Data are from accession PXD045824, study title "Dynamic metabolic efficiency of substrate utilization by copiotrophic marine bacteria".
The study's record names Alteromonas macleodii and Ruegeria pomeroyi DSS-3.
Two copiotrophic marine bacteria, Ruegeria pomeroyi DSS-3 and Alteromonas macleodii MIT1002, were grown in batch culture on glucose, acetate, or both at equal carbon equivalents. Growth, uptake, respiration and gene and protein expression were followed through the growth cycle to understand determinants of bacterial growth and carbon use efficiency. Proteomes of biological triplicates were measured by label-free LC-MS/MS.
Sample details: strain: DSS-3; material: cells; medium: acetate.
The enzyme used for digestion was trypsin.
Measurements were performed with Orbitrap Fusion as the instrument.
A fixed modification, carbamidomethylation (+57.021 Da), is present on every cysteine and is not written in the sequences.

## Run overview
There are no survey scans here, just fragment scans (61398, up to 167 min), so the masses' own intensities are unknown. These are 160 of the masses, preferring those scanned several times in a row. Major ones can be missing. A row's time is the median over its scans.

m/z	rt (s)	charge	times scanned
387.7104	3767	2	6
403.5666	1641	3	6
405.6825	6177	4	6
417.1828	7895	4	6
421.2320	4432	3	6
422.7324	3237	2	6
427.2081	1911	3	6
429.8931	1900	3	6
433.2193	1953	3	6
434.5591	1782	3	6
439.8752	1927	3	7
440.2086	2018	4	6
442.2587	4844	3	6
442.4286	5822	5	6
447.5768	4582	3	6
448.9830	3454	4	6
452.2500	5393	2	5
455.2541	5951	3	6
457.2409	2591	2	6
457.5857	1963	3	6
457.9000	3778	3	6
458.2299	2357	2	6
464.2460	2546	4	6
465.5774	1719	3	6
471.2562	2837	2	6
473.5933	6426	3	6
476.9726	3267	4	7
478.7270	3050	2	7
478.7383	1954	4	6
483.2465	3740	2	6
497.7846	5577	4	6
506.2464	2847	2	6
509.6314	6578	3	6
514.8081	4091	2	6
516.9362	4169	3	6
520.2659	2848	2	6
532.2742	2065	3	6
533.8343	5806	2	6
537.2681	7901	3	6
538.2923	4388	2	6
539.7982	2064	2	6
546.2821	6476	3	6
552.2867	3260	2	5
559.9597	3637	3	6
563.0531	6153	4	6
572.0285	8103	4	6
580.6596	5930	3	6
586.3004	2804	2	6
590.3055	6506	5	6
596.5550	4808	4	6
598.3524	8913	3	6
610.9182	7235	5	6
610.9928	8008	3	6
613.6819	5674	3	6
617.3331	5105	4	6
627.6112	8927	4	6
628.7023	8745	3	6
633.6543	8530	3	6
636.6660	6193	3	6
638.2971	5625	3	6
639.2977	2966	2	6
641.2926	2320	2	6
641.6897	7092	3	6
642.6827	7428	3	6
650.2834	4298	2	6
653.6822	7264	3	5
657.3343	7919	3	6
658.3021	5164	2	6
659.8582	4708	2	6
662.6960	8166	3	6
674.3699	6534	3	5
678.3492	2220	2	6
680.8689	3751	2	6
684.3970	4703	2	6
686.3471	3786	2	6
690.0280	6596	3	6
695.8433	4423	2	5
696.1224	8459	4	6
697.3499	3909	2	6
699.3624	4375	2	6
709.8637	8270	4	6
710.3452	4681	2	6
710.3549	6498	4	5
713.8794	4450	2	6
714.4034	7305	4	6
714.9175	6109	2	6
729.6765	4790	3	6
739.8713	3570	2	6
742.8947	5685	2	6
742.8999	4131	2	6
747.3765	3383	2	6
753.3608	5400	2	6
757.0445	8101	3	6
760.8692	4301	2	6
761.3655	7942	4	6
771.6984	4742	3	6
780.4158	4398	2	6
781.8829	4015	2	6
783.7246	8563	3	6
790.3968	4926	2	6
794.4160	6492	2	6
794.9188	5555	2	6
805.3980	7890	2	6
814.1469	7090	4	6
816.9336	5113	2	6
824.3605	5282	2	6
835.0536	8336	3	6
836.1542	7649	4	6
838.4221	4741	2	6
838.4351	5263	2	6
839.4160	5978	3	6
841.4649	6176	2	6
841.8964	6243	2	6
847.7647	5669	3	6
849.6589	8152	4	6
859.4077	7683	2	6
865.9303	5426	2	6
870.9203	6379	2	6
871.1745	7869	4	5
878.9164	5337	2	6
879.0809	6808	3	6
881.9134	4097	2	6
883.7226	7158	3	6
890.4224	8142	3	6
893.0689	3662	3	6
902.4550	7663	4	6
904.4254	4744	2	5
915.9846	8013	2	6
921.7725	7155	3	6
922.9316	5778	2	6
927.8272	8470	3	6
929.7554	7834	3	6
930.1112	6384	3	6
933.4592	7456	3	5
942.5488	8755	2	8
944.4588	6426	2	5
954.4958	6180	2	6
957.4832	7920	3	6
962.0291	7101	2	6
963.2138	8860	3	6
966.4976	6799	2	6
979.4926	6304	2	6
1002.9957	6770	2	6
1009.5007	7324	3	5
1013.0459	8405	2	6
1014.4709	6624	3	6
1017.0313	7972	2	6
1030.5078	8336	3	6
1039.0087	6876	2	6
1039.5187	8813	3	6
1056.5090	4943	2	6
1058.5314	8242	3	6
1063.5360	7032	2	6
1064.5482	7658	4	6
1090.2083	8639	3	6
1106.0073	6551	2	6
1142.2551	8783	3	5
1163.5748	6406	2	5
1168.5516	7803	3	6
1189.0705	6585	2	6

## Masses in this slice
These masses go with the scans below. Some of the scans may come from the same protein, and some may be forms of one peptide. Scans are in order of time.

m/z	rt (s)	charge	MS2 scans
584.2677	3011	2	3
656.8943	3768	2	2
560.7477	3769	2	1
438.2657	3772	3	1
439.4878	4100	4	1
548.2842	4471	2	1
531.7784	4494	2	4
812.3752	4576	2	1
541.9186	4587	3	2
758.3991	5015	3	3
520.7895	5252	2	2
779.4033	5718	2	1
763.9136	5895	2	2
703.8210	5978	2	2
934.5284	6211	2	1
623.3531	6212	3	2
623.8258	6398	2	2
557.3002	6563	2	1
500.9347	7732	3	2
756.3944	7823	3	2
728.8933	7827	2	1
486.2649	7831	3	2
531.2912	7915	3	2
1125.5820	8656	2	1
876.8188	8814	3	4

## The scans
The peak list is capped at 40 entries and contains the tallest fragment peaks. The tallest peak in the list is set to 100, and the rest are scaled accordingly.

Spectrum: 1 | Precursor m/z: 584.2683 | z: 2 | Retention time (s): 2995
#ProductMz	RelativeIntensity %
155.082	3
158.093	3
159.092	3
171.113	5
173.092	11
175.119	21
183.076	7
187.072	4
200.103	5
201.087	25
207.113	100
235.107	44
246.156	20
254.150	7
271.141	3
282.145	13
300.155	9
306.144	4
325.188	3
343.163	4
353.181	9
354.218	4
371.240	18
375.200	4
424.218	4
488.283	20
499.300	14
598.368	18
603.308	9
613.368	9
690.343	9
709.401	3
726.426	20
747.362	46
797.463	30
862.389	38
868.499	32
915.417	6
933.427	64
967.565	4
Putative IDs:
* AYADGSDLEAR (confidence 0.99)
Protein: Alcohol dehydrogenase 2 (SPO2609, Q5LQ86)
Fragment annotation: y1-NH3 158.093, y1 175.119, internal AD 187.072, a2 207.113, b2 235.107, y2 246.156, b3 306.144, y3 375.200, y4 488.283, y5 603.308, y6 690.343, y7 747.362, y8 862.389, y9-H2O 915.417, y9 933.427
Further peaks fit a co-eluting peptide: EAVAAQVQPVR (2+), giving b2 201.087, b3 300.155, y3 371.240, y4 499.300, y5 598.368, y6 726.426, y7 797.463, y8 868.499, y9 967.565

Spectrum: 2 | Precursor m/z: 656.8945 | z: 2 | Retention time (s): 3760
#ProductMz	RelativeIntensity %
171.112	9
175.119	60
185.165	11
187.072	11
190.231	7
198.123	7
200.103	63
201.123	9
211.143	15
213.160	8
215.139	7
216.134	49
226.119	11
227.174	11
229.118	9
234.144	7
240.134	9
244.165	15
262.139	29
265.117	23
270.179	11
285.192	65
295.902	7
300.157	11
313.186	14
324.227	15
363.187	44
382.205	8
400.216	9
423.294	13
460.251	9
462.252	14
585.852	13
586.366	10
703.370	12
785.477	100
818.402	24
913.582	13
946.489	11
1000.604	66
Putative IDs:
* AAGISKPLLVTDK (confidence 0.99)
Protein: Alcohol dehydrogenase 2 (SPO2609, Q5LQ86)
Fragment annotation: internal GI 171.112, internal LV-CO 185.165, internal SK-H2O 198.123, b3 200.103, internal IS 201.123, internal PL 211.143, internal LV 213.160, internal SK 216.134, internal LL 227.174, y2 262.139, a4 285.192, b4 313.186, internal PLL 324.227, y3 363.187, b5-H2O 382.205, b5 400.216, internal PLLV 423.294, y4 462.252, y11^2 585.852, y7 785.477, y8 913.582, y9 1000.604

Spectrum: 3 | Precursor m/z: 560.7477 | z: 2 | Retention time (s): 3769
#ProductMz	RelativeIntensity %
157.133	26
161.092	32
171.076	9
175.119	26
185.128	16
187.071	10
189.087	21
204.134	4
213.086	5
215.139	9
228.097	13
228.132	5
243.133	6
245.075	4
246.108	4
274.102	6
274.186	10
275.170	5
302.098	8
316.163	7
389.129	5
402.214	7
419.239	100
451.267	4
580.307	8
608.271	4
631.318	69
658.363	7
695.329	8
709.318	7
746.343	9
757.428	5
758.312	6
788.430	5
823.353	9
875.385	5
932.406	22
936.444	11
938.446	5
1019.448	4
Putative IDs:
* TSGEDPDPFR (confidence 0.99)
Protein: Penicillin amidase family protein (SPO2078, Q5LRP7)
Fragment annotation: a2 161.092, b2-H2O 171.076, y1 175.119, internal GE 187.071, b2 189.087, internal DP 213.086, b3-H2O 228.097, internal ED 245.075, b3 246.108, internal SGE 274.102, internal GED 302.098, y5^2 316.163, internal SGED 389.129, y3-NH3 402.214, y3 419.239, y5 631.318, y6 746.343, y7 875.385, y8 932.406, y9 1019.448
Further peaks fit a co-eluting peptide: AILNTSDMAGK (2+), giving b2 185.128, y2 204.134, y3 275.170, y6 608.271, y7 709.318, y9 936.444

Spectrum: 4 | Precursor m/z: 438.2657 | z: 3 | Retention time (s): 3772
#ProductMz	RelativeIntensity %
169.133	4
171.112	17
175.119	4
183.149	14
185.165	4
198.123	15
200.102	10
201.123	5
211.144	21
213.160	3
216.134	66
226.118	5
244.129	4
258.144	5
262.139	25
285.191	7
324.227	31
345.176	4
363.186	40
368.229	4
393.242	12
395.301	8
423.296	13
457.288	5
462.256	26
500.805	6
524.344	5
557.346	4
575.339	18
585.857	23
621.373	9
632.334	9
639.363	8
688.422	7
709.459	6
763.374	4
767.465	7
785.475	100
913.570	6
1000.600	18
The same neutral mass as scan 2, at another charge and at about the same time. Recurring here: scan 2's b3, y2, y3, y4, y7, y8, y9 and y11^2.
Putative IDs:
* AAGISKPLLVTDK (confidence 0.99)
Protein: Alcohol dehydrogenase 2 (SPO2609, Q5LQ86)
Fragment annotation: internal GI 171.112, internal PL-CO 183.149, internal LV-CO 185.165, internal SK-H2O 198.123, b3 200.102, internal IS 201.123, internal PL 211.144, internal LV 213.160, internal SK 216.134, y2-H2O 244.129, internal GIS 258.144, y2 262.139, internal PLL 324.227, y3-H2O 345.176, y3 363.186, y7^2 393.242, internal PLLV 423.296, y8^2 457.288, y4 462.256, y9^2 500.805, internal PLLVT 524.344, y10^2 557.346, y5 575.339, y11^2 585.857, y12^2 621.373, y6 688.422, y7-H2O 767.465, y7 785.475, y8 913.570, y9 1000.600

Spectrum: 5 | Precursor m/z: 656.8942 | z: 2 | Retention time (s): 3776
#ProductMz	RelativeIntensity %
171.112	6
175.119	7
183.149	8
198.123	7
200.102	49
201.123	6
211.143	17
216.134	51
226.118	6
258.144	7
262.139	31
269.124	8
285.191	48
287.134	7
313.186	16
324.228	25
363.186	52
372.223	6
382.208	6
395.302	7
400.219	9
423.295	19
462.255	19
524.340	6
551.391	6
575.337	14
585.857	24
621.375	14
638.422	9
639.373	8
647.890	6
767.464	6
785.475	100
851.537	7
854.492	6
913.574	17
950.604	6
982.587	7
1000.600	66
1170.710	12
The same precursor as scan 2 and at about the same time. The peaks in common include that scan's b5, y2, y3, y4, y7, y8, y9 and y11^2.
Putative IDs:
* AAGISKPLLVTDK (confidence 0.99)
Protein: Alcohol dehydrogenase 2 (SPO2609, Q5LQ86)
Fragment annotation: internal GI 171.112, internal PL-CO 183.149, internal SK-H2O 198.123, b3 200.102, internal IS 201.123, internal PL 211.143, internal SK 216.134, internal GIS 258.144, y2 262.139, a4 285.191, b4 313.186, internal PLL 324.228, y3 363.186, a5 372.223, b5-H2O 382.208, b5 400.219, internal PLLV 423.295, y4 462.255, internal PLLVT 524.340, y5 575.337, y11^2 585.857, y12^2 621.375, internal PLLVTD 639.373, p-H2O^2 647.890, y7-H2O 767.464, y7 785.475, b9 851.537, y8 913.574, b10 950.604, y9-H2O 982.587, y9 1000.600, y11 1170.710

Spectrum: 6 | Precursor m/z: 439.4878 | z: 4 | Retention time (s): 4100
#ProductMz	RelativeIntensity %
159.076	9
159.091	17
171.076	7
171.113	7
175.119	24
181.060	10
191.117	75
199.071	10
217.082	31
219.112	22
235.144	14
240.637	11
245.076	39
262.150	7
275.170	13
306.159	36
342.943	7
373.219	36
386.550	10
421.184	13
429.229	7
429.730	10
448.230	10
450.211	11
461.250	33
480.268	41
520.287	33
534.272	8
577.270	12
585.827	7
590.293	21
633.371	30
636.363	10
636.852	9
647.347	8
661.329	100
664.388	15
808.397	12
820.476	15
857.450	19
Putative IDs:
* ESLGPTGVGHGVALPHAR (confidence 0.90)
Protein: PTS IIA-like nitrogen-regulatory protein PtsN (ptsN, Q5LWN4)
Fragment annotation: y1 175.119, b2-H2O 199.071, b2 217.082, y4^2 240.637, y4 480.268, y12^2 585.827, y6 664.388, y8 820.476
Further peaks fit a co-eluting peptide: AFAEWGAK (2+), giving b2 219.112, y3 275.170, y4 461.250, y5 590.293, y6 661.329, y7 808.397

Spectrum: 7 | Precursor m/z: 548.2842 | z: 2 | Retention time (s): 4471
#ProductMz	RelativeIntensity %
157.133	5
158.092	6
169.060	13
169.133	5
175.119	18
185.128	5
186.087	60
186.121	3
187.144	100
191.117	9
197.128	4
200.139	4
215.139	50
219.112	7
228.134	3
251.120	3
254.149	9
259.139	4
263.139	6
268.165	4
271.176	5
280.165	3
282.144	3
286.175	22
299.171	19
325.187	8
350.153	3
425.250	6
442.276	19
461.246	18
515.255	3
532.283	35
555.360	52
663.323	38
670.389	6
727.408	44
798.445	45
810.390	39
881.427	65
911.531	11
Putative IDs:
* TLAFMAGQTR (confidence 0.99)
Protein: Alcohol dehydrogenase 2 (SPO2609, Q5LQ86)
Fragment annotation: internal LA-CO 157.133, y1-NH3 158.092, y1 175.119, internal LA 185.128, internal GQ 186.087, a2 187.144, internal AF-CO 191.117, b2-H2O 197.128, b2 215.139, internal AF 219.112, y2-NH3 259.139, b3-H2O 268.165, b3 286.175, internal AFM 350.153, y4 461.246, y5-NH3 515.255, y5 532.283, y6 663.323, y7 810.390, y8 881.427

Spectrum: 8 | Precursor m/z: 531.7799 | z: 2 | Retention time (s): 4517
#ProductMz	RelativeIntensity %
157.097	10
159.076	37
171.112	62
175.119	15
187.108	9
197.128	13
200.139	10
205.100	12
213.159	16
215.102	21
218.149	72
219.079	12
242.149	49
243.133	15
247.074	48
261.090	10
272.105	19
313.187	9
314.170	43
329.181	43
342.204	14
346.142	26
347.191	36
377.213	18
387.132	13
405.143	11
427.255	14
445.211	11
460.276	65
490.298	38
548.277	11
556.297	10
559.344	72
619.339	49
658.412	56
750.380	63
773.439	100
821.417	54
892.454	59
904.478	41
Putative IDs:
* GLAAMEITTR (confidence 0.90)
Protein: Alcohol dehydrogenase 2 (SPO2609, Q5LQ86)
Fragment annotation: b2 171.112, y1 175.119, b3 242.149, b4 313.187, y3 377.213, internal AMEI 445.211, y4 490.298, y5 619.339, y6 750.380, y7 821.417, y8 892.454
Further peaks fit a co-eluting peptide: GTMDVVLEAK (2+), giving b2 159.076, y2 218.149, y3 347.191, b4 405.143, y4 460.276, y5 559.344, y6 658.412, y7 773.439, y8 904.478

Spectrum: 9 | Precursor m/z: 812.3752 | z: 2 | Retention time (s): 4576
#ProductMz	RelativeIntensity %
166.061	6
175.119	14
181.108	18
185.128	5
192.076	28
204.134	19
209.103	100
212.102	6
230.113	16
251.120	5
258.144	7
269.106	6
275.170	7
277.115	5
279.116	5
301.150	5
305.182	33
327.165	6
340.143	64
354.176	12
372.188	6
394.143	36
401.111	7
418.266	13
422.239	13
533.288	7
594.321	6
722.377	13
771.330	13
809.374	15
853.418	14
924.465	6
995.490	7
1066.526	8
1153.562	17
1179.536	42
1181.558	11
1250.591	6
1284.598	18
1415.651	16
Putative IDs:
* AHMMSAAAMGATAFQK (confidence 0.99)
Protein: Alcohol dehydrogenase 2 (SPO2609, Q5LQ86)
Fragment annotation: a2 181.108, b2 209.103, internal SAA-H2O 212.102, internal SAA 230.113, y2-NH3 258.144, internal HM 269.106, y2 275.170, internal SAAA 301.150, b3 340.143, y3 422.239, y5 594.321, y7 722.377, b8 771.330, y8 853.418, y9 924.465, y10 995.490, y11 1066.526, y12 1153.562, y13 1284.598, y14 1415.651

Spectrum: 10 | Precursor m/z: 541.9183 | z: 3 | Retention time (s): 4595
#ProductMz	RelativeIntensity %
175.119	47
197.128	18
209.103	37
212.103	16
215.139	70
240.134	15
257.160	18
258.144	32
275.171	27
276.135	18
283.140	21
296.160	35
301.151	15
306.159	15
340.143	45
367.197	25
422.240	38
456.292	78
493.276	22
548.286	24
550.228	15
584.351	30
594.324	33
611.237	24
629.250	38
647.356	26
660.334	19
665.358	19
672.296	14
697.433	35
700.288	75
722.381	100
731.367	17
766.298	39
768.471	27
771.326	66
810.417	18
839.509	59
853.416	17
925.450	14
Same neutral mass as scan 9, at another charge and at about the same time. Recurring here: scan 9's b2, b3, b8, y2, y3, y5, y7 and y8.
Putative IDs:
* AHMMSAAAMGATAFQK (confidence 0.99)
Protein: Alcohol dehydrogenase 2 (SPO2609, Q5LQ86)
Fragment annotation: b2 209.103, y2-H2O 257.160, y2-NH3 258.144, y2 275.171, internal FQ 276.135, internal SAAA 301.151, b3 340.143, y3 422.240, y4 493.276, y5 594.324, b6-H2O 611.237, b6 629.250, y6-H2O 647.356, y6 665.358, a7 672.296, b7 700.288, y7 722.381, b8 771.326, y8 853.416

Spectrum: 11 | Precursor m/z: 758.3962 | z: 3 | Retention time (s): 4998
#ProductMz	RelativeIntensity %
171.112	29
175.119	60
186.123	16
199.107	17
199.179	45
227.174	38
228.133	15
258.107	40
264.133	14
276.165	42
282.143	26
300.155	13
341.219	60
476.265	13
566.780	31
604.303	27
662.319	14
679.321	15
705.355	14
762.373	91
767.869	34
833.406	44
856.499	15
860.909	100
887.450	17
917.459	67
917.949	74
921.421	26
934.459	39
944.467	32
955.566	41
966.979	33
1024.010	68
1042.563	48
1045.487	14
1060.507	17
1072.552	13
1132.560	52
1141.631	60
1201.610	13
Putative IDs:
* ADPAGIHPIVAVPTTAGTGSEVGR (confidence 0.90)
Protein: Alcohol dehydrogenase 2 (SPO2609, Q5LQ86)
Fragment annotation: y1 175.119, internal PTT-H2O 282.143, internal PTT 300.155, y12^2 566.780, y6 604.303, b7 662.319, y7 705.355, y8 762.373, y9 833.406, y10 934.459, b11 1042.563, y12 1132.560, b12 1141.631

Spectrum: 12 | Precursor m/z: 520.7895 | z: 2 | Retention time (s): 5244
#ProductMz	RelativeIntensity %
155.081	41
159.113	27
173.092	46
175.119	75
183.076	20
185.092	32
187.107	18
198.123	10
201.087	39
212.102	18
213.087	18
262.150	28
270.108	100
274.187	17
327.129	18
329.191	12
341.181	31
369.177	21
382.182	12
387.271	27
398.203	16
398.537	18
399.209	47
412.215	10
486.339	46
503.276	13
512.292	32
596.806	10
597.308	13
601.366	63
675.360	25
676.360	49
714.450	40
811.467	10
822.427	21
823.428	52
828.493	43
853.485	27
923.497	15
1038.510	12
Putative IDs:
* DPNLDVLVR (confidence 0.99)
Protein: Alcohol dehydrogenase 2 (SPO2609, Q5LQ86)
Fragment annotation: y1 175.119, a2 185.092, b2 213.087, y2 274.187, b3 327.129, y3 387.271, y4 486.339, y5 601.366, y6 714.450, y7-NH3 811.467, y7 828.493

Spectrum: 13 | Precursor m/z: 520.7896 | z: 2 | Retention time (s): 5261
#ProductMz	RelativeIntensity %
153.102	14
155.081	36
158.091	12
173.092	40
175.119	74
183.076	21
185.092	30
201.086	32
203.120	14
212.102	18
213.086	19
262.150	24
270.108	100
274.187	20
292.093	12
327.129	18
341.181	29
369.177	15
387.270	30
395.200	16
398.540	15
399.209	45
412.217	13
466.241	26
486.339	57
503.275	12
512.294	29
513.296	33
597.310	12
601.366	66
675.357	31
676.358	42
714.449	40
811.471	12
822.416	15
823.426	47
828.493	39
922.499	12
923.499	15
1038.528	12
Same precursor as scan 12 and at about the same time. The peaks in common include that scan's b3, y1, y2, y3, y4, y5, y6 and y7.
Putative IDs:
* DPNLDVLVR (confidence 0.99)
Protein: Alcohol dehydrogenase 2 (SPO2609, Q5LQ86)
Fragment annotation: y1-NH3 158.091, y1 175.119, a2 185.092, b2 213.086, y2 274.187, b3 327.129, y3 387.270, y4 486.339, y5 601.366, y6 714.449, y7-NH3 811.471, y7 828.493

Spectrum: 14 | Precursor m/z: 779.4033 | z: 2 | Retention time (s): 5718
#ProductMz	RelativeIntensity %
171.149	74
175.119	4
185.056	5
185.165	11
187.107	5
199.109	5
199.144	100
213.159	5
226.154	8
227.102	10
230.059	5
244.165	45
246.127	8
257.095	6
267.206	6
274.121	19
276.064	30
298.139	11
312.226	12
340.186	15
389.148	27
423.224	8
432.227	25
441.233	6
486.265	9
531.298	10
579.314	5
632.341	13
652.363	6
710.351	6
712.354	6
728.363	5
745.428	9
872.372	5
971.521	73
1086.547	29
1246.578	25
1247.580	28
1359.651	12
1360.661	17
Putative IDs:
* VVICDPELTVGMPK (confidence 0.99)
Protein: Alcohol dehydrogenase 2 (SPO2609, Q5LQ86)
Fragment annotation: a2 171.149, internal VI-CO 185.165, internal PE-CO 199.109, b2 199.144, internal VI 213.159, y2-H2O 226.154, internal PE 227.102, y2 244.165, internal IC-CO 246.127, internal IC 274.121, internal CD 276.064, b3 312.226, internal PEL 340.186, internal ICD 389.148, y4 432.227, internal PELT 441.233, y9^2 486.265, y5 531.298, y6 632.341, y7 745.428, y9 971.521, y10 1086.547, y11 1246.578, y11 iso1 1247.580, y12 1359.651, y12 iso1 1360.661

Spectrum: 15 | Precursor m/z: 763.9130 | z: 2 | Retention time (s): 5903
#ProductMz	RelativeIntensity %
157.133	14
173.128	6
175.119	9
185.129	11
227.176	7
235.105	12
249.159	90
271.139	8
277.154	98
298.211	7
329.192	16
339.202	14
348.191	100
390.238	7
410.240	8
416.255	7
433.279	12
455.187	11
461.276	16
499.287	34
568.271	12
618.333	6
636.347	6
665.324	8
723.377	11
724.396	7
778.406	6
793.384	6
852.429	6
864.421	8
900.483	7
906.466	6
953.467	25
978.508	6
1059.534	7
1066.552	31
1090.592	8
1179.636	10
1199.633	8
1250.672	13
Putative IDs:
* LYAILTESHPLQAA (confidence 0.99)
Protein: PTS IIA-like nitrogen-regulatory protein PtsN (ptsN, Q5LWN4)
Fragment annotation: internal AI-CO 157.133, internal AI 185.129, internal IL 227.176, a2 249.159, y3-H2O 271.139, b2 277.154, internal AIL 298.211, internal PLQ 339.202, b3 348.191, internal PLQA 410.240, a4 433.279, internal TESH 455.187, b4 461.276, y5 499.287, y6 636.347, y7 723.377, y9 953.467, y10 1066.552, y11 1179.636, y12 1250.672

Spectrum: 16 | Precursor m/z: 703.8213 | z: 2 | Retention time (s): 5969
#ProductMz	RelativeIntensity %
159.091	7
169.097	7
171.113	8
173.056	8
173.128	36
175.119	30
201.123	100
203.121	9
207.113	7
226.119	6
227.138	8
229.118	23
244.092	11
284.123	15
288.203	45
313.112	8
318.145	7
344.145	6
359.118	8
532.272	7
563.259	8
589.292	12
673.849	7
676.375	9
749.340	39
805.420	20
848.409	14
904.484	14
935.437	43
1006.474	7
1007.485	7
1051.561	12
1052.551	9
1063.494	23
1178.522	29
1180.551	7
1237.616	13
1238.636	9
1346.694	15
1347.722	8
Putative IDs:
* DIDGASVWCDIR (confidence 0.99)
Protein: Penicillin amidase family protein (SPO2078, Q5LRP7)
Fragment annotation: immonium W 159.091, internal DG 173.056, y1 175.119, a2 201.123, b2 229.118, internal DGA 244.092, y2 288.203, b3 344.145, y4 563.259, y5 749.340, y6 848.409, y7 935.437, y8 1006.474, y8 iso1 1007.485, y9 1063.494, y10 1178.522
Further peaks fit a co-eluting peptide: APGEFVEAVSFPR (2+), giving b2 169.097, b3 226.119, y6 676.375, y7 805.420, y8 904.484, y9 1051.561, y11 1237.616

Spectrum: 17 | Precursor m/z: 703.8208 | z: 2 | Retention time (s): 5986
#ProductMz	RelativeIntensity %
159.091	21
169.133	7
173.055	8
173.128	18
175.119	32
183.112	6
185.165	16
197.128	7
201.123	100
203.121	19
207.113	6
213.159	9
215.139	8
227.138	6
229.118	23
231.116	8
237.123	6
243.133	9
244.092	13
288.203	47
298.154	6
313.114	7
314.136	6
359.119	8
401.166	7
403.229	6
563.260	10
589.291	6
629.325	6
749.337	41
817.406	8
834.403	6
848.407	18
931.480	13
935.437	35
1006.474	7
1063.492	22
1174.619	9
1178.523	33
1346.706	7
Same precursor as scan 16 and at about the same time. The peaks in common include scan 16's y2, y4, y5, y6, y7, y8, y9 and y10.
Putative IDs:
* DIDGASVWCDIR (confidence 0.99)
Protein: Penicillin amidase family protein (SPO2078, Q5LRP7)
Fragment annotation: immonium W 159.091, internal DG 173.055, y1 175.119, a2 201.123, b2 229.118, internal DGA 244.092, y2 288.203, b4 401.166, y3 403.229, y4 563.260, y5 749.337, y6 848.407, y7 935.437, y8 1006.474, y9 1063.492, y10 1178.523

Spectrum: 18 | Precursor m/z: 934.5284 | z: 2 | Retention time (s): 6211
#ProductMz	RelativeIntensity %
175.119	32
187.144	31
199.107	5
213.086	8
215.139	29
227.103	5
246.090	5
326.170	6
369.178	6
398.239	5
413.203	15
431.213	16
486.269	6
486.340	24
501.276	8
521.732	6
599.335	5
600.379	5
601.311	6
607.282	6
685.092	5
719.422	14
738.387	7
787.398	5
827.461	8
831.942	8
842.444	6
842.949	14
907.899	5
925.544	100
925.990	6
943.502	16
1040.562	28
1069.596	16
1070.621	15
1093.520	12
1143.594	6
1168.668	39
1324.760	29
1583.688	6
Relative to scan 13, this peptide measures about 827.48 Da heavier. The peaks in common include scan 13's y1 and y4. Moved by the same mass: that scan's b2 to 1040.562 (b10 here).
Putative IDs:
* TLTDLGVKDPNLDVLVR (confidence 0.99)
Protein: Alcohol dehydrogenase 2 (SPO2609, Q5LQ86)
Fragment annotation: y1 175.119, a2 187.144, internal DP 213.086, b2 215.139, b4-H2O 413.203, b4 431.213, y4 486.340, y13^2 719.422, y15^2 827.461, y8 925.544, b9 943.502, b10 1040.562, y10 1168.668, y12 1324.760

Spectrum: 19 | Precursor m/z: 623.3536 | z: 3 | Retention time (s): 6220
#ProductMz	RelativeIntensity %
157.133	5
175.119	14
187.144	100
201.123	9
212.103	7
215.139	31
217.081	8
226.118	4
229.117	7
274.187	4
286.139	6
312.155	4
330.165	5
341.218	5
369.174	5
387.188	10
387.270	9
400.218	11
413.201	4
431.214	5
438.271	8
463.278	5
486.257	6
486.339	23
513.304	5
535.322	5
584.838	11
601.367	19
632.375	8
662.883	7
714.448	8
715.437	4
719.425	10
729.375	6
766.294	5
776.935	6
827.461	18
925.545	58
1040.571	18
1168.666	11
Same neutral mass as scan 18, in a different charge state and at about the same time. Recurring here: that scan's b2, b4, y1, y4, y8, y10, y13^2 and y15^2.
Putative IDs:
* TLTDLGVKDPNLDVLVR (confidence 0.99)
Protein: Alcohol dehydrogenase 2 (SPO2609, Q5LQ86)
Fragment annotation: y1 175.119, a2 187.144, internal DL-CO 201.123, internal PN 212.103, b2 215.139, internal TD 217.081, internal DL 229.117, y2 274.187, internal DLG 286.139, internal LTD-H2O 312.155, internal LTD 330.165, internal TDLG 387.188, y3 387.270, internal GVKD 400.218, b4-H2O 413.201, b4 431.214, y8^2 463.278, y4 486.339, y10^2 584.838, y5 601.367, y12^2 662.883, y6 714.448, y13^2 719.425, y14^2 776.935, y15^2 827.461, y8 925.545, y10 1168.666
Further peaks fit a co-eluting peptide: GATVTFEGDITFPPPPPK (3+), giving y3 341.218, y4 438.271, y5 535.322, y6 632.375

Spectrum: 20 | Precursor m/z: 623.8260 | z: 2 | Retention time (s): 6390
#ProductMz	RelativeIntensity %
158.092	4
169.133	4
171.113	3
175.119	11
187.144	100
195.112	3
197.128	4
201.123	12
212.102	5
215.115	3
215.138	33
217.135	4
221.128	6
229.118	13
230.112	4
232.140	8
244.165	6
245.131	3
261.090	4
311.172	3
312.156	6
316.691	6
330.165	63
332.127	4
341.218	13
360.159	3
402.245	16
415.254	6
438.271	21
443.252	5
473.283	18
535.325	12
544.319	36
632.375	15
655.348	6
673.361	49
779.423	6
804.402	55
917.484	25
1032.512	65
Putative IDs:
* TLDLMEAAGLGR (confidence 0.99)
Protein: Alcohol dehydrogenase 2 (SPO2609, Q5LQ86)
Fragment annotation: y1-NH3 158.092, internal GL 171.113, y1 175.119, a2 187.144, b2-H2O 197.128, internal LD-CO 201.123, y2-NH3 215.115, b2 215.138, internal LM-CO 217.135, internal LD 229.118, y2 232.140, internal LM 245.131, internal ME 261.090, b3-H2O 312.156, b3 330.165, internal MEA 332.127, internal DLM 360.159, y4 402.245, a4 415.254, b4 443.252, y5 473.283, y6 544.319, y7-H2O 655.348, y7 673.361, y8 804.402, y9 917.484, y10 1032.512
Further peaks fit a co-eluting peptide: GATVTFEGDITFPPPPPK (3+), giving b3 230.112, y2 244.165, y3 341.218, y4 438.271, y5 535.325, y6 632.375

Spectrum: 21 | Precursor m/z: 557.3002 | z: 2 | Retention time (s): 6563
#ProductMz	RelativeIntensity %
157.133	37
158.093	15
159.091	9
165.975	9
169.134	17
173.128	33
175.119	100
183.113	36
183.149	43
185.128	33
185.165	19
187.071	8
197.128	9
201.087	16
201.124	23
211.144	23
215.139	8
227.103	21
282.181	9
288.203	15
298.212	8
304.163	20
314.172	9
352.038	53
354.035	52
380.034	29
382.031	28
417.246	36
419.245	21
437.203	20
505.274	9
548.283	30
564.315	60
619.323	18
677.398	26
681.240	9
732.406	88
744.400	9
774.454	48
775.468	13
Putative IDs:
* (-17.03)-QVEPLFIER (confidence 0.99)
Protein: Penicillin amidase family protein (SPO2078, Q5LRP7)
Fragment annotation: y1-NH3 158.093, y1 175.119, a2 183.113, y2 304.163, y3 417.246, b4 437.203, y4 564.315, y5 677.398, y6 774.454

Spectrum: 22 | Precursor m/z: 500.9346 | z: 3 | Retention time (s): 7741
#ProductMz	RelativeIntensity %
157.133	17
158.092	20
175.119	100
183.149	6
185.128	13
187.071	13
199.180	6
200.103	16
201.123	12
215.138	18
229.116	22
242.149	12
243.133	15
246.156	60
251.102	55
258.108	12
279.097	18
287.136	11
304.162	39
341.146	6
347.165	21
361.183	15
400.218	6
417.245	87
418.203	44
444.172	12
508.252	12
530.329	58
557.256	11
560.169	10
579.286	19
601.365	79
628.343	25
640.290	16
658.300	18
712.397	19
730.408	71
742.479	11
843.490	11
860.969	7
Putative IDs:
* LDAQETLEALLER (confidence 0.99)
Protein: PTS IIA-like nitrogen-regulatory protein PtsN (ptsN, Q5LWN4)
Fragment annotation: internal AL-CO 157.133, y1-NH3 158.092, y1 175.119, internal AL 185.128, internal DA 187.071, internal AQ 200.103, a2 201.123, internal TL 215.138, b2 229.116, internal LE 243.133, internal QE 258.108, y2-NH3 287.136, y2 304.162, y3-NH3 400.218, y3 417.245, internal DAQE 444.172, y4 530.329, b5 557.256, y5 601.365, b6-H2O 640.290, b6 658.300, y6-H2O 712.397, y6 730.408, y7 843.490

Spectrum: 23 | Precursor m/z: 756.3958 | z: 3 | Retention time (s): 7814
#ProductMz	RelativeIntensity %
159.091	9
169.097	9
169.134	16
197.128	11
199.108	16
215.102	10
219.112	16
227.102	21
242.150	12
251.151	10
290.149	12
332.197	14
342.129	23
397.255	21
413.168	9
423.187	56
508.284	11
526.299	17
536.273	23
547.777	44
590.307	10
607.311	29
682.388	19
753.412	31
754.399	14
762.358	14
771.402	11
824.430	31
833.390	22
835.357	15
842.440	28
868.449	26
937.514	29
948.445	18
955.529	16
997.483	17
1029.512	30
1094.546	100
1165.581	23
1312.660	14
Putative IDs:
* QPVDLAFALFAPEDAGVEHLK (confidence 0.99)
Protein: PTS IIA-like nitrogen-regulatory protein PtsN (ptsN, Q5LWN4)
Fragment annotation: internal AP 169.097, internal PV-CO 169.134, internal PV 197.128, internal PE-CO 199.108, internal VD 215.102, internal AF 219.112, internal PE 227.102, internal HL 251.151, internal AFA 290.149, internal LAF 332.197, internal PED 342.129, y3 397.255, internal APED 413.168, b4-NH3 423.187, y4-H2O 508.284, y4 526.299, b5-NH3 536.273, y10^2 547.777, b6-NH3 607.311, y6 682.388, b7 771.402, b8-H2O 824.430, b8 842.440, y8 868.449, b9-H2O 937.514, b9 955.529, y9 997.483, y10 1094.546, y11 1165.581, y12 1312.660

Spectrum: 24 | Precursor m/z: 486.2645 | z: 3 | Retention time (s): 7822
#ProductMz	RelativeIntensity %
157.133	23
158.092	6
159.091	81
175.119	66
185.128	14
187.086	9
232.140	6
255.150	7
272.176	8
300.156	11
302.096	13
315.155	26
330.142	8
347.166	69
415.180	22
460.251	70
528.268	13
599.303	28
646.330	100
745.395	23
Putative IDs:
* LALDDALVWIGDR (confidence 0.99)
Protein: Penicillin amidase family protein (SPO2078, Q5LRP7)
Fragment annotation: a2 157.133, y1-NH3 158.092, immonium W 159.091, y1 175.119, b2 185.128, internal ALD 300.156, internal DDA 302.096, y5-NH3^2 315.155, y3-NH3 330.142, y3 347.166, internal ALDD 415.180, y4 460.251, b5 528.268, b6 599.303, y5 646.330, y6 745.395

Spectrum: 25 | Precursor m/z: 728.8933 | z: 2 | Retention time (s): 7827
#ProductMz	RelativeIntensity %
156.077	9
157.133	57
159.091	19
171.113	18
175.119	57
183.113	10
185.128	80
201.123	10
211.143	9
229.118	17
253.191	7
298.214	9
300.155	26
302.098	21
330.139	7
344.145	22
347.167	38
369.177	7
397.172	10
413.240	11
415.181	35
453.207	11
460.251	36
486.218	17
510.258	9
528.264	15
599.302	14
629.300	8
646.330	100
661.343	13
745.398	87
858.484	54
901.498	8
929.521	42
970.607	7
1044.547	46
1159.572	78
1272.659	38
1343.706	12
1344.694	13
The same neutral mass as scan 24, at another charge and at about the same time. The peaks in common include scan 24's b2, b5, b6, y1, y3, y4, y5 and y6.
Putative IDs:
* LALDDALVWIGDR (confidence 0.99)
Protein: Penicillin amidase family protein (SPO2078, Q5LRP7)
Fragment annotation: a2 157.133, immonium W 159.091, internal IG 171.113, y1 175.119, b2 185.128, internal LD-CO 201.123, internal LD 229.118, b3 298.214, internal ALD 300.155, internal DDA 302.098, y3-NH3 330.139, internal LDD 344.145, y3 347.167, b4 413.240, internal ALDD 415.181, y4 460.251, b5-H2O 510.258, b5 528.264, b6 599.302, y5-NH3 629.300, y5 646.330, y6 745.398, y7 858.484, y8 929.521, y9 1044.547, y10 1159.572, y11 1272.659, y12 1343.706

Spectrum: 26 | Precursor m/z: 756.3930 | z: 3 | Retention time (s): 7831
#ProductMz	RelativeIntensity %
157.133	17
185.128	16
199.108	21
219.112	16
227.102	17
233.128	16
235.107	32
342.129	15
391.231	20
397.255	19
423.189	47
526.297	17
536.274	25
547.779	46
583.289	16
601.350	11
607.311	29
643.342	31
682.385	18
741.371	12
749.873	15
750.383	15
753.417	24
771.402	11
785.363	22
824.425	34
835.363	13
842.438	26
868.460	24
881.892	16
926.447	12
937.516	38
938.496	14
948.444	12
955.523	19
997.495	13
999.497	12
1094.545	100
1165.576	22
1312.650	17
The same precursor as scan 23 and at about the same time. Shared peaks include scan 23's y4, y6, y8, y9, y10, y10^2, y11 and y12.
Putative IDs:
* QPVDLAFALFAPEDAGVEHLK (confidence 0.99)
Protein: PTS IIA-like nitrogen-regulatory protein PtsN (ptsN, Q5LWN4)
Fragment annotation: internal LA-CO 157.133, internal LA 185.128, internal PE-CO 199.108, internal AF 219.112, internal PE 227.102, internal PED 342.129, y3 397.255, b4-NH3 423.189, y4 526.297, b5-NH3 536.274, y10^2 547.779, y11^2 583.289, b6-NH3 607.311, internal PVDLAF 643.342, y6 682.385, p-H2O^3 750.383, y7 753.417, b7 771.402, b8-H2O 824.425, b8 842.438, y8 868.460, b9-H2O 937.516, b9-NH3 938.496, b9 955.523, y9 997.495, y10 1094.545, y11 1165.576, y12 1312.650

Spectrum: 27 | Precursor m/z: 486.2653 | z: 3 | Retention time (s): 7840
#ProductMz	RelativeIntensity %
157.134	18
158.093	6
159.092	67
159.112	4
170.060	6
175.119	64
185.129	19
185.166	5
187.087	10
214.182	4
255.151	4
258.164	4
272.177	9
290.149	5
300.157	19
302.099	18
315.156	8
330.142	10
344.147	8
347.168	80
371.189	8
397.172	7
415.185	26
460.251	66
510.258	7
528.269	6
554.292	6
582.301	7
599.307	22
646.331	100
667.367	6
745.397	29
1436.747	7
The same neutral mass as scan 25, at another charge and at about the same time. Recurring here: that scan's b2, b5, b6, y1, y3, y4, y5 and y6.
Putative IDs:
* LALDDALVWIGDR (confidence 0.99)
Protein: Penicillin amidase family protein (SPO2078, Q5LRP7)
Fragment annotation: a2 157.134, y1-NH3 158.093, immonium W 159.092, y1 175.119, b2 185.129, y2 290.149, internal ALD 300.157, internal DDA 302.099, y5-NH3^2 315.156, y3-NH3 330.142, internal LDD 344.147, y3 347.168, internal ALDD 415.185, y4 460.251, b5-H2O 510.258, b5 528.269, b6 599.307, y5 646.331, y6 745.397

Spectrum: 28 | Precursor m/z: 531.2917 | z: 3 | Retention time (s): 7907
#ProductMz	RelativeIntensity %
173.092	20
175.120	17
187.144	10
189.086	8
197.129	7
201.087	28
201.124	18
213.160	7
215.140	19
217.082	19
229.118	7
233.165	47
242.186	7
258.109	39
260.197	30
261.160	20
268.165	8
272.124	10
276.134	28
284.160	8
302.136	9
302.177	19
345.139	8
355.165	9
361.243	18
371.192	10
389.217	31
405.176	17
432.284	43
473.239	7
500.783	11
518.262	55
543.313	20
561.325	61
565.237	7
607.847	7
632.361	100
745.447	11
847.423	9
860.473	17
Putative IDs:
* LFQEITDLAEATLK (confidence 0.99)
Protein: PTS IIA-like nitrogen-regulatory protein PtsN (ptsN, Q5LWN4)
Fragment annotation: internal AT 173.092, internal IT-CO 187.144, internal TD-CO 189.086, internal IT-H2O 197.129, internal AE 201.087, internal DL-CO 201.124, internal IT 215.140, internal TD 217.082, internal DL 229.118, a2 233.165, y2-H2O 242.186, internal QE 258.109, y2 260.197, b2 261.160, internal AEA 272.124, internal FQ 276.134, internal EAT 302.136, y3 361.243, internal QEI 371.192, b3 389.217, internal FQE 405.176, y4 432.284, b4 518.262, y5-H2O 543.313, y5 561.325, y6 632.361, y7 745.447, b7 847.423, y8 860.473

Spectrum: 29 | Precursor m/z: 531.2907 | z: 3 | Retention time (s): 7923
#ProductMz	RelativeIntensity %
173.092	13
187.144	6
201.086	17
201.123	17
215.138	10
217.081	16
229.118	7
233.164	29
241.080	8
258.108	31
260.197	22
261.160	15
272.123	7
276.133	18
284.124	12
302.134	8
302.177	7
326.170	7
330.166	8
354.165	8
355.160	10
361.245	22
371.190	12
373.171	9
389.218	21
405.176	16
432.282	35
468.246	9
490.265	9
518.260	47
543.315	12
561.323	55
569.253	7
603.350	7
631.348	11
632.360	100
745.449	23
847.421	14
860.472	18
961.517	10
The same precursor as scan 28 and at about the same time. Shared peaks include scan 28's b7, y2, y3, y4, y5, y6, y7 and y8.
Putative IDs:
* LFQEITDLAEATLK (confidence 0.99)
Protein: PTS IIA-like nitrogen-regulatory protein PtsN (ptsN, Q5LWN4)
Fragment annotation: internal AT 173.092, internal IT-CO 187.144, internal AE 201.086, internal DL-CO 201.123, internal IT 215.138, internal TD 217.081, internal DL 229.118, a2 233.164, internal QE 258.108, y2 260.197, b2 261.160, internal AEA 272.123, internal FQ 276.133, internal EAT-H2O 284.124, internal EAT 302.134, internal ITD 330.166, y3 361.245, internal QEI 371.190, internal AEAT 373.171, b3 389.218, internal FQE 405.176, y4 432.282, a4 490.265, b4 518.260, y5-H2O 543.315, y5 561.323, a5 603.350, b5 631.348, y6 632.360, y7 745.449, b7 847.421, y8 860.472, y9 961.517

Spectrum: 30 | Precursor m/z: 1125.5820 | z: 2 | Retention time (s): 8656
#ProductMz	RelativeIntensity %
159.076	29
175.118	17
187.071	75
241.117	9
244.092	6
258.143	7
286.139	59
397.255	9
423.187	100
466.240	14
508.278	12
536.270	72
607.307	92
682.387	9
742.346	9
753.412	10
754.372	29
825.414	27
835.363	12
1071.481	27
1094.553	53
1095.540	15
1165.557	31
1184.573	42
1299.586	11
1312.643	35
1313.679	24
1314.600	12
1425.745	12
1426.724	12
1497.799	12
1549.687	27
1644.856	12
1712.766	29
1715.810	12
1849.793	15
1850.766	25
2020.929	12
Against scan 26, the neutral mass is about 17.01 Da lighter. Shared peaks include that scan's y3, y6, y10 and y12. Moved by the same mass: that scan's b8 to 825.414.
Putative IDs:
* (-17.03)-QPVDLAFALFAPEDAGVEHLK (confidence 0.90)
Protein: PTS IIA-like nitrogen-regulatory protein PtsN (ptsN, Q5LWN4)
Fragment annotation: internal DAG 244.092, y3 397.255, b4 423.187, a5 508.278, b5 536.270, b6 607.307, y6 682.387, b7 754.372, b8 825.414, y10 1094.553, y12 1312.643, y13 1425.745
Further peaks fit a co-eluting peptide: DAVAGSNMNEGGSYGIHYSYDLGGGASFEAGYR (3+), giving y1 175.118, b2 187.071, b3 286.139, y4 466.240, y6 742.346, y11 1071.481, y12 1184.573, y13 1299.586, y15 1549.687

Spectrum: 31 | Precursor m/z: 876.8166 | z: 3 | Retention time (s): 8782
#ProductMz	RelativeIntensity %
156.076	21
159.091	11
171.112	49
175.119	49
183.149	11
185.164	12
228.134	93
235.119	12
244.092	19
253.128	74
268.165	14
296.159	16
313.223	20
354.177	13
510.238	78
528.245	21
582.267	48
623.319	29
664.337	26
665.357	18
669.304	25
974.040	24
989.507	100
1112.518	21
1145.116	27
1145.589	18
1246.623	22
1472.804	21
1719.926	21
Putative IDs:
* VAGLDQVAGVFVLLEKPLDFGAVDR (confidence 0.90)
Protein: PTS IIA-like nitrogen-regulatory protein PtsN (ptsN, Q5LWN4)
Fragment annotation: b2 171.112, y1 175.119, b3 228.134, internal DQ 244.092, y6 664.337, b7-H2O 665.357, b19-H2O^2 974.040, y9 989.507, y13 1472.804

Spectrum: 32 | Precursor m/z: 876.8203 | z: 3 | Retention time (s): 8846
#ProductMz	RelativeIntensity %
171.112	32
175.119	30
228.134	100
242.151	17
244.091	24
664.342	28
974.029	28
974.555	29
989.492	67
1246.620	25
The same precursor as scan 31. The peaks in common include that scan's b2, b3, y1, y6 and y9.
Putative IDs:
* VAGLDQVAGVFVLLEKPLDFGAVDR (confidence 0.90)
Protein: PTS IIA-like nitrogen-regulatory protein PtsN (ptsN, Q5LWN4)
Fragment annotation: b2 171.112, y1 175.119, b3 228.134, internal AGL 242.151, internal DQ 244.091, y6 664.342, b19-NH3^2 974.555, y9 989.492, y11 1246.620

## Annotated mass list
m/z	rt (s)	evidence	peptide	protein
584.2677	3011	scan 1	AYADGSDLEAR	Alcohol dehydrogenase 2 (Q5LQ86)
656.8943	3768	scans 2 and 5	AAGISKPLLVTDK	Alcohol dehydrogenase 2 (Q5LQ86)
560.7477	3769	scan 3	TSGEDPDPFR	Penicillin amidase family protein (Q5LRP7)
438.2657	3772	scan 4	AAGISKPLLVTDK	Alcohol dehydrogenase 2 (Q5LQ86)
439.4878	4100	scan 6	ESLGPTGVGHGVALPHAR	ptsN
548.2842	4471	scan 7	TLAFMAGQTR	Alcohol dehydrogenase 2 (Q5LQ86)
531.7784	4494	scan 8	GLAAMEITTR	Alcohol dehydrogenase 2 (Q5LQ86)
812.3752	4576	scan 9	AHMMSAAAMGATAFQK	Alcohol dehydrogenase 2 (Q5LQ86)
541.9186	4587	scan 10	AHMMSAAAMGATAFQK	Alcohol dehydrogenase 2 (Q5LQ86)
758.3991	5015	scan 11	ADPAGIHPIVAVPTTAGTGSEVGR	Alcohol dehydrogenase 2 (Q5LQ86)
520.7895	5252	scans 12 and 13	DPNLDVLVR	Alcohol dehydrogenase 2 (Q5LQ86)
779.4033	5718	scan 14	VVICDPELTVGMPK	Alcohol dehydrogenase 2 (Q5LQ86)
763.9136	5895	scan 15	LYAILTESHPLQAA	ptsN
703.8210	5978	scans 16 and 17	DIDGASVWCDIR	Penicillin amidase family protein (Q5LRP7)
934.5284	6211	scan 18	TLTDLGVKDPNLDVLVR	Alcohol dehydrogenase 2 (Q5LQ86)
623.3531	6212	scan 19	TLTDLGVKDPNLDVLVR	Alcohol dehydrogenase 2 (Q5LQ86)
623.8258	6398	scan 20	TLDLMEAAGLGR	Alcohol dehydrogenase 2 (Q5LQ86)
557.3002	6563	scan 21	(-17.03)-QVEPLFIER	Penicillin amidase family protein (Q5LRP7)
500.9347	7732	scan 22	LDAQETLEALLER	ptsN
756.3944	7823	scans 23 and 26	QPVDLAFALFAPEDAGVEHLK	ptsN
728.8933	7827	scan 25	LALDDALVWIGDR	Penicillin amidase family protein (Q5LRP7)
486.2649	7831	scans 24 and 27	LALDDALVWIGDR	Penicillin amidase family protein (Q5LRP7)
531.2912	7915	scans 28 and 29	LFQEITDLAEATLK	ptsN
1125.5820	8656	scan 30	(-17.03)-QPVDLAFALFAPEDAGVEHLK	ptsN
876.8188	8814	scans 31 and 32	VAGLDQVAGVFVLLEKPLDFGAVDR	ptsN

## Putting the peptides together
- Scans 1, 2, 4, 5, 7, 8, 9, 10, 11, 12, 13, 14, 18, 19 and 20: 10 peptides of Alcohol dehydrogenase 2 (SPO2609, Q5LQ86). These scans cover residues 29-63, 107-116, 131-154, 178-191, 236-262 and 337-353 of its 381 residues.
- Scans 3, 16, 17, 21, 24, 25 and 27: 4 peptides of Penicillin amidase family protein (SPO2078, Q5LRP7). These scans cover residues 640-648, 652-663, 677-689 and 740-749 of its 822 residues.
- Scans 6, 15, 22, 23, 26, 28, 29, 30, 31 and 32: 6 peptides of PTS IIA-like nitrogen-regulatory protein PtsN (ptsN, Q5LWN4). These scans cover residues 24-114 and 141-154 of its 154 residues.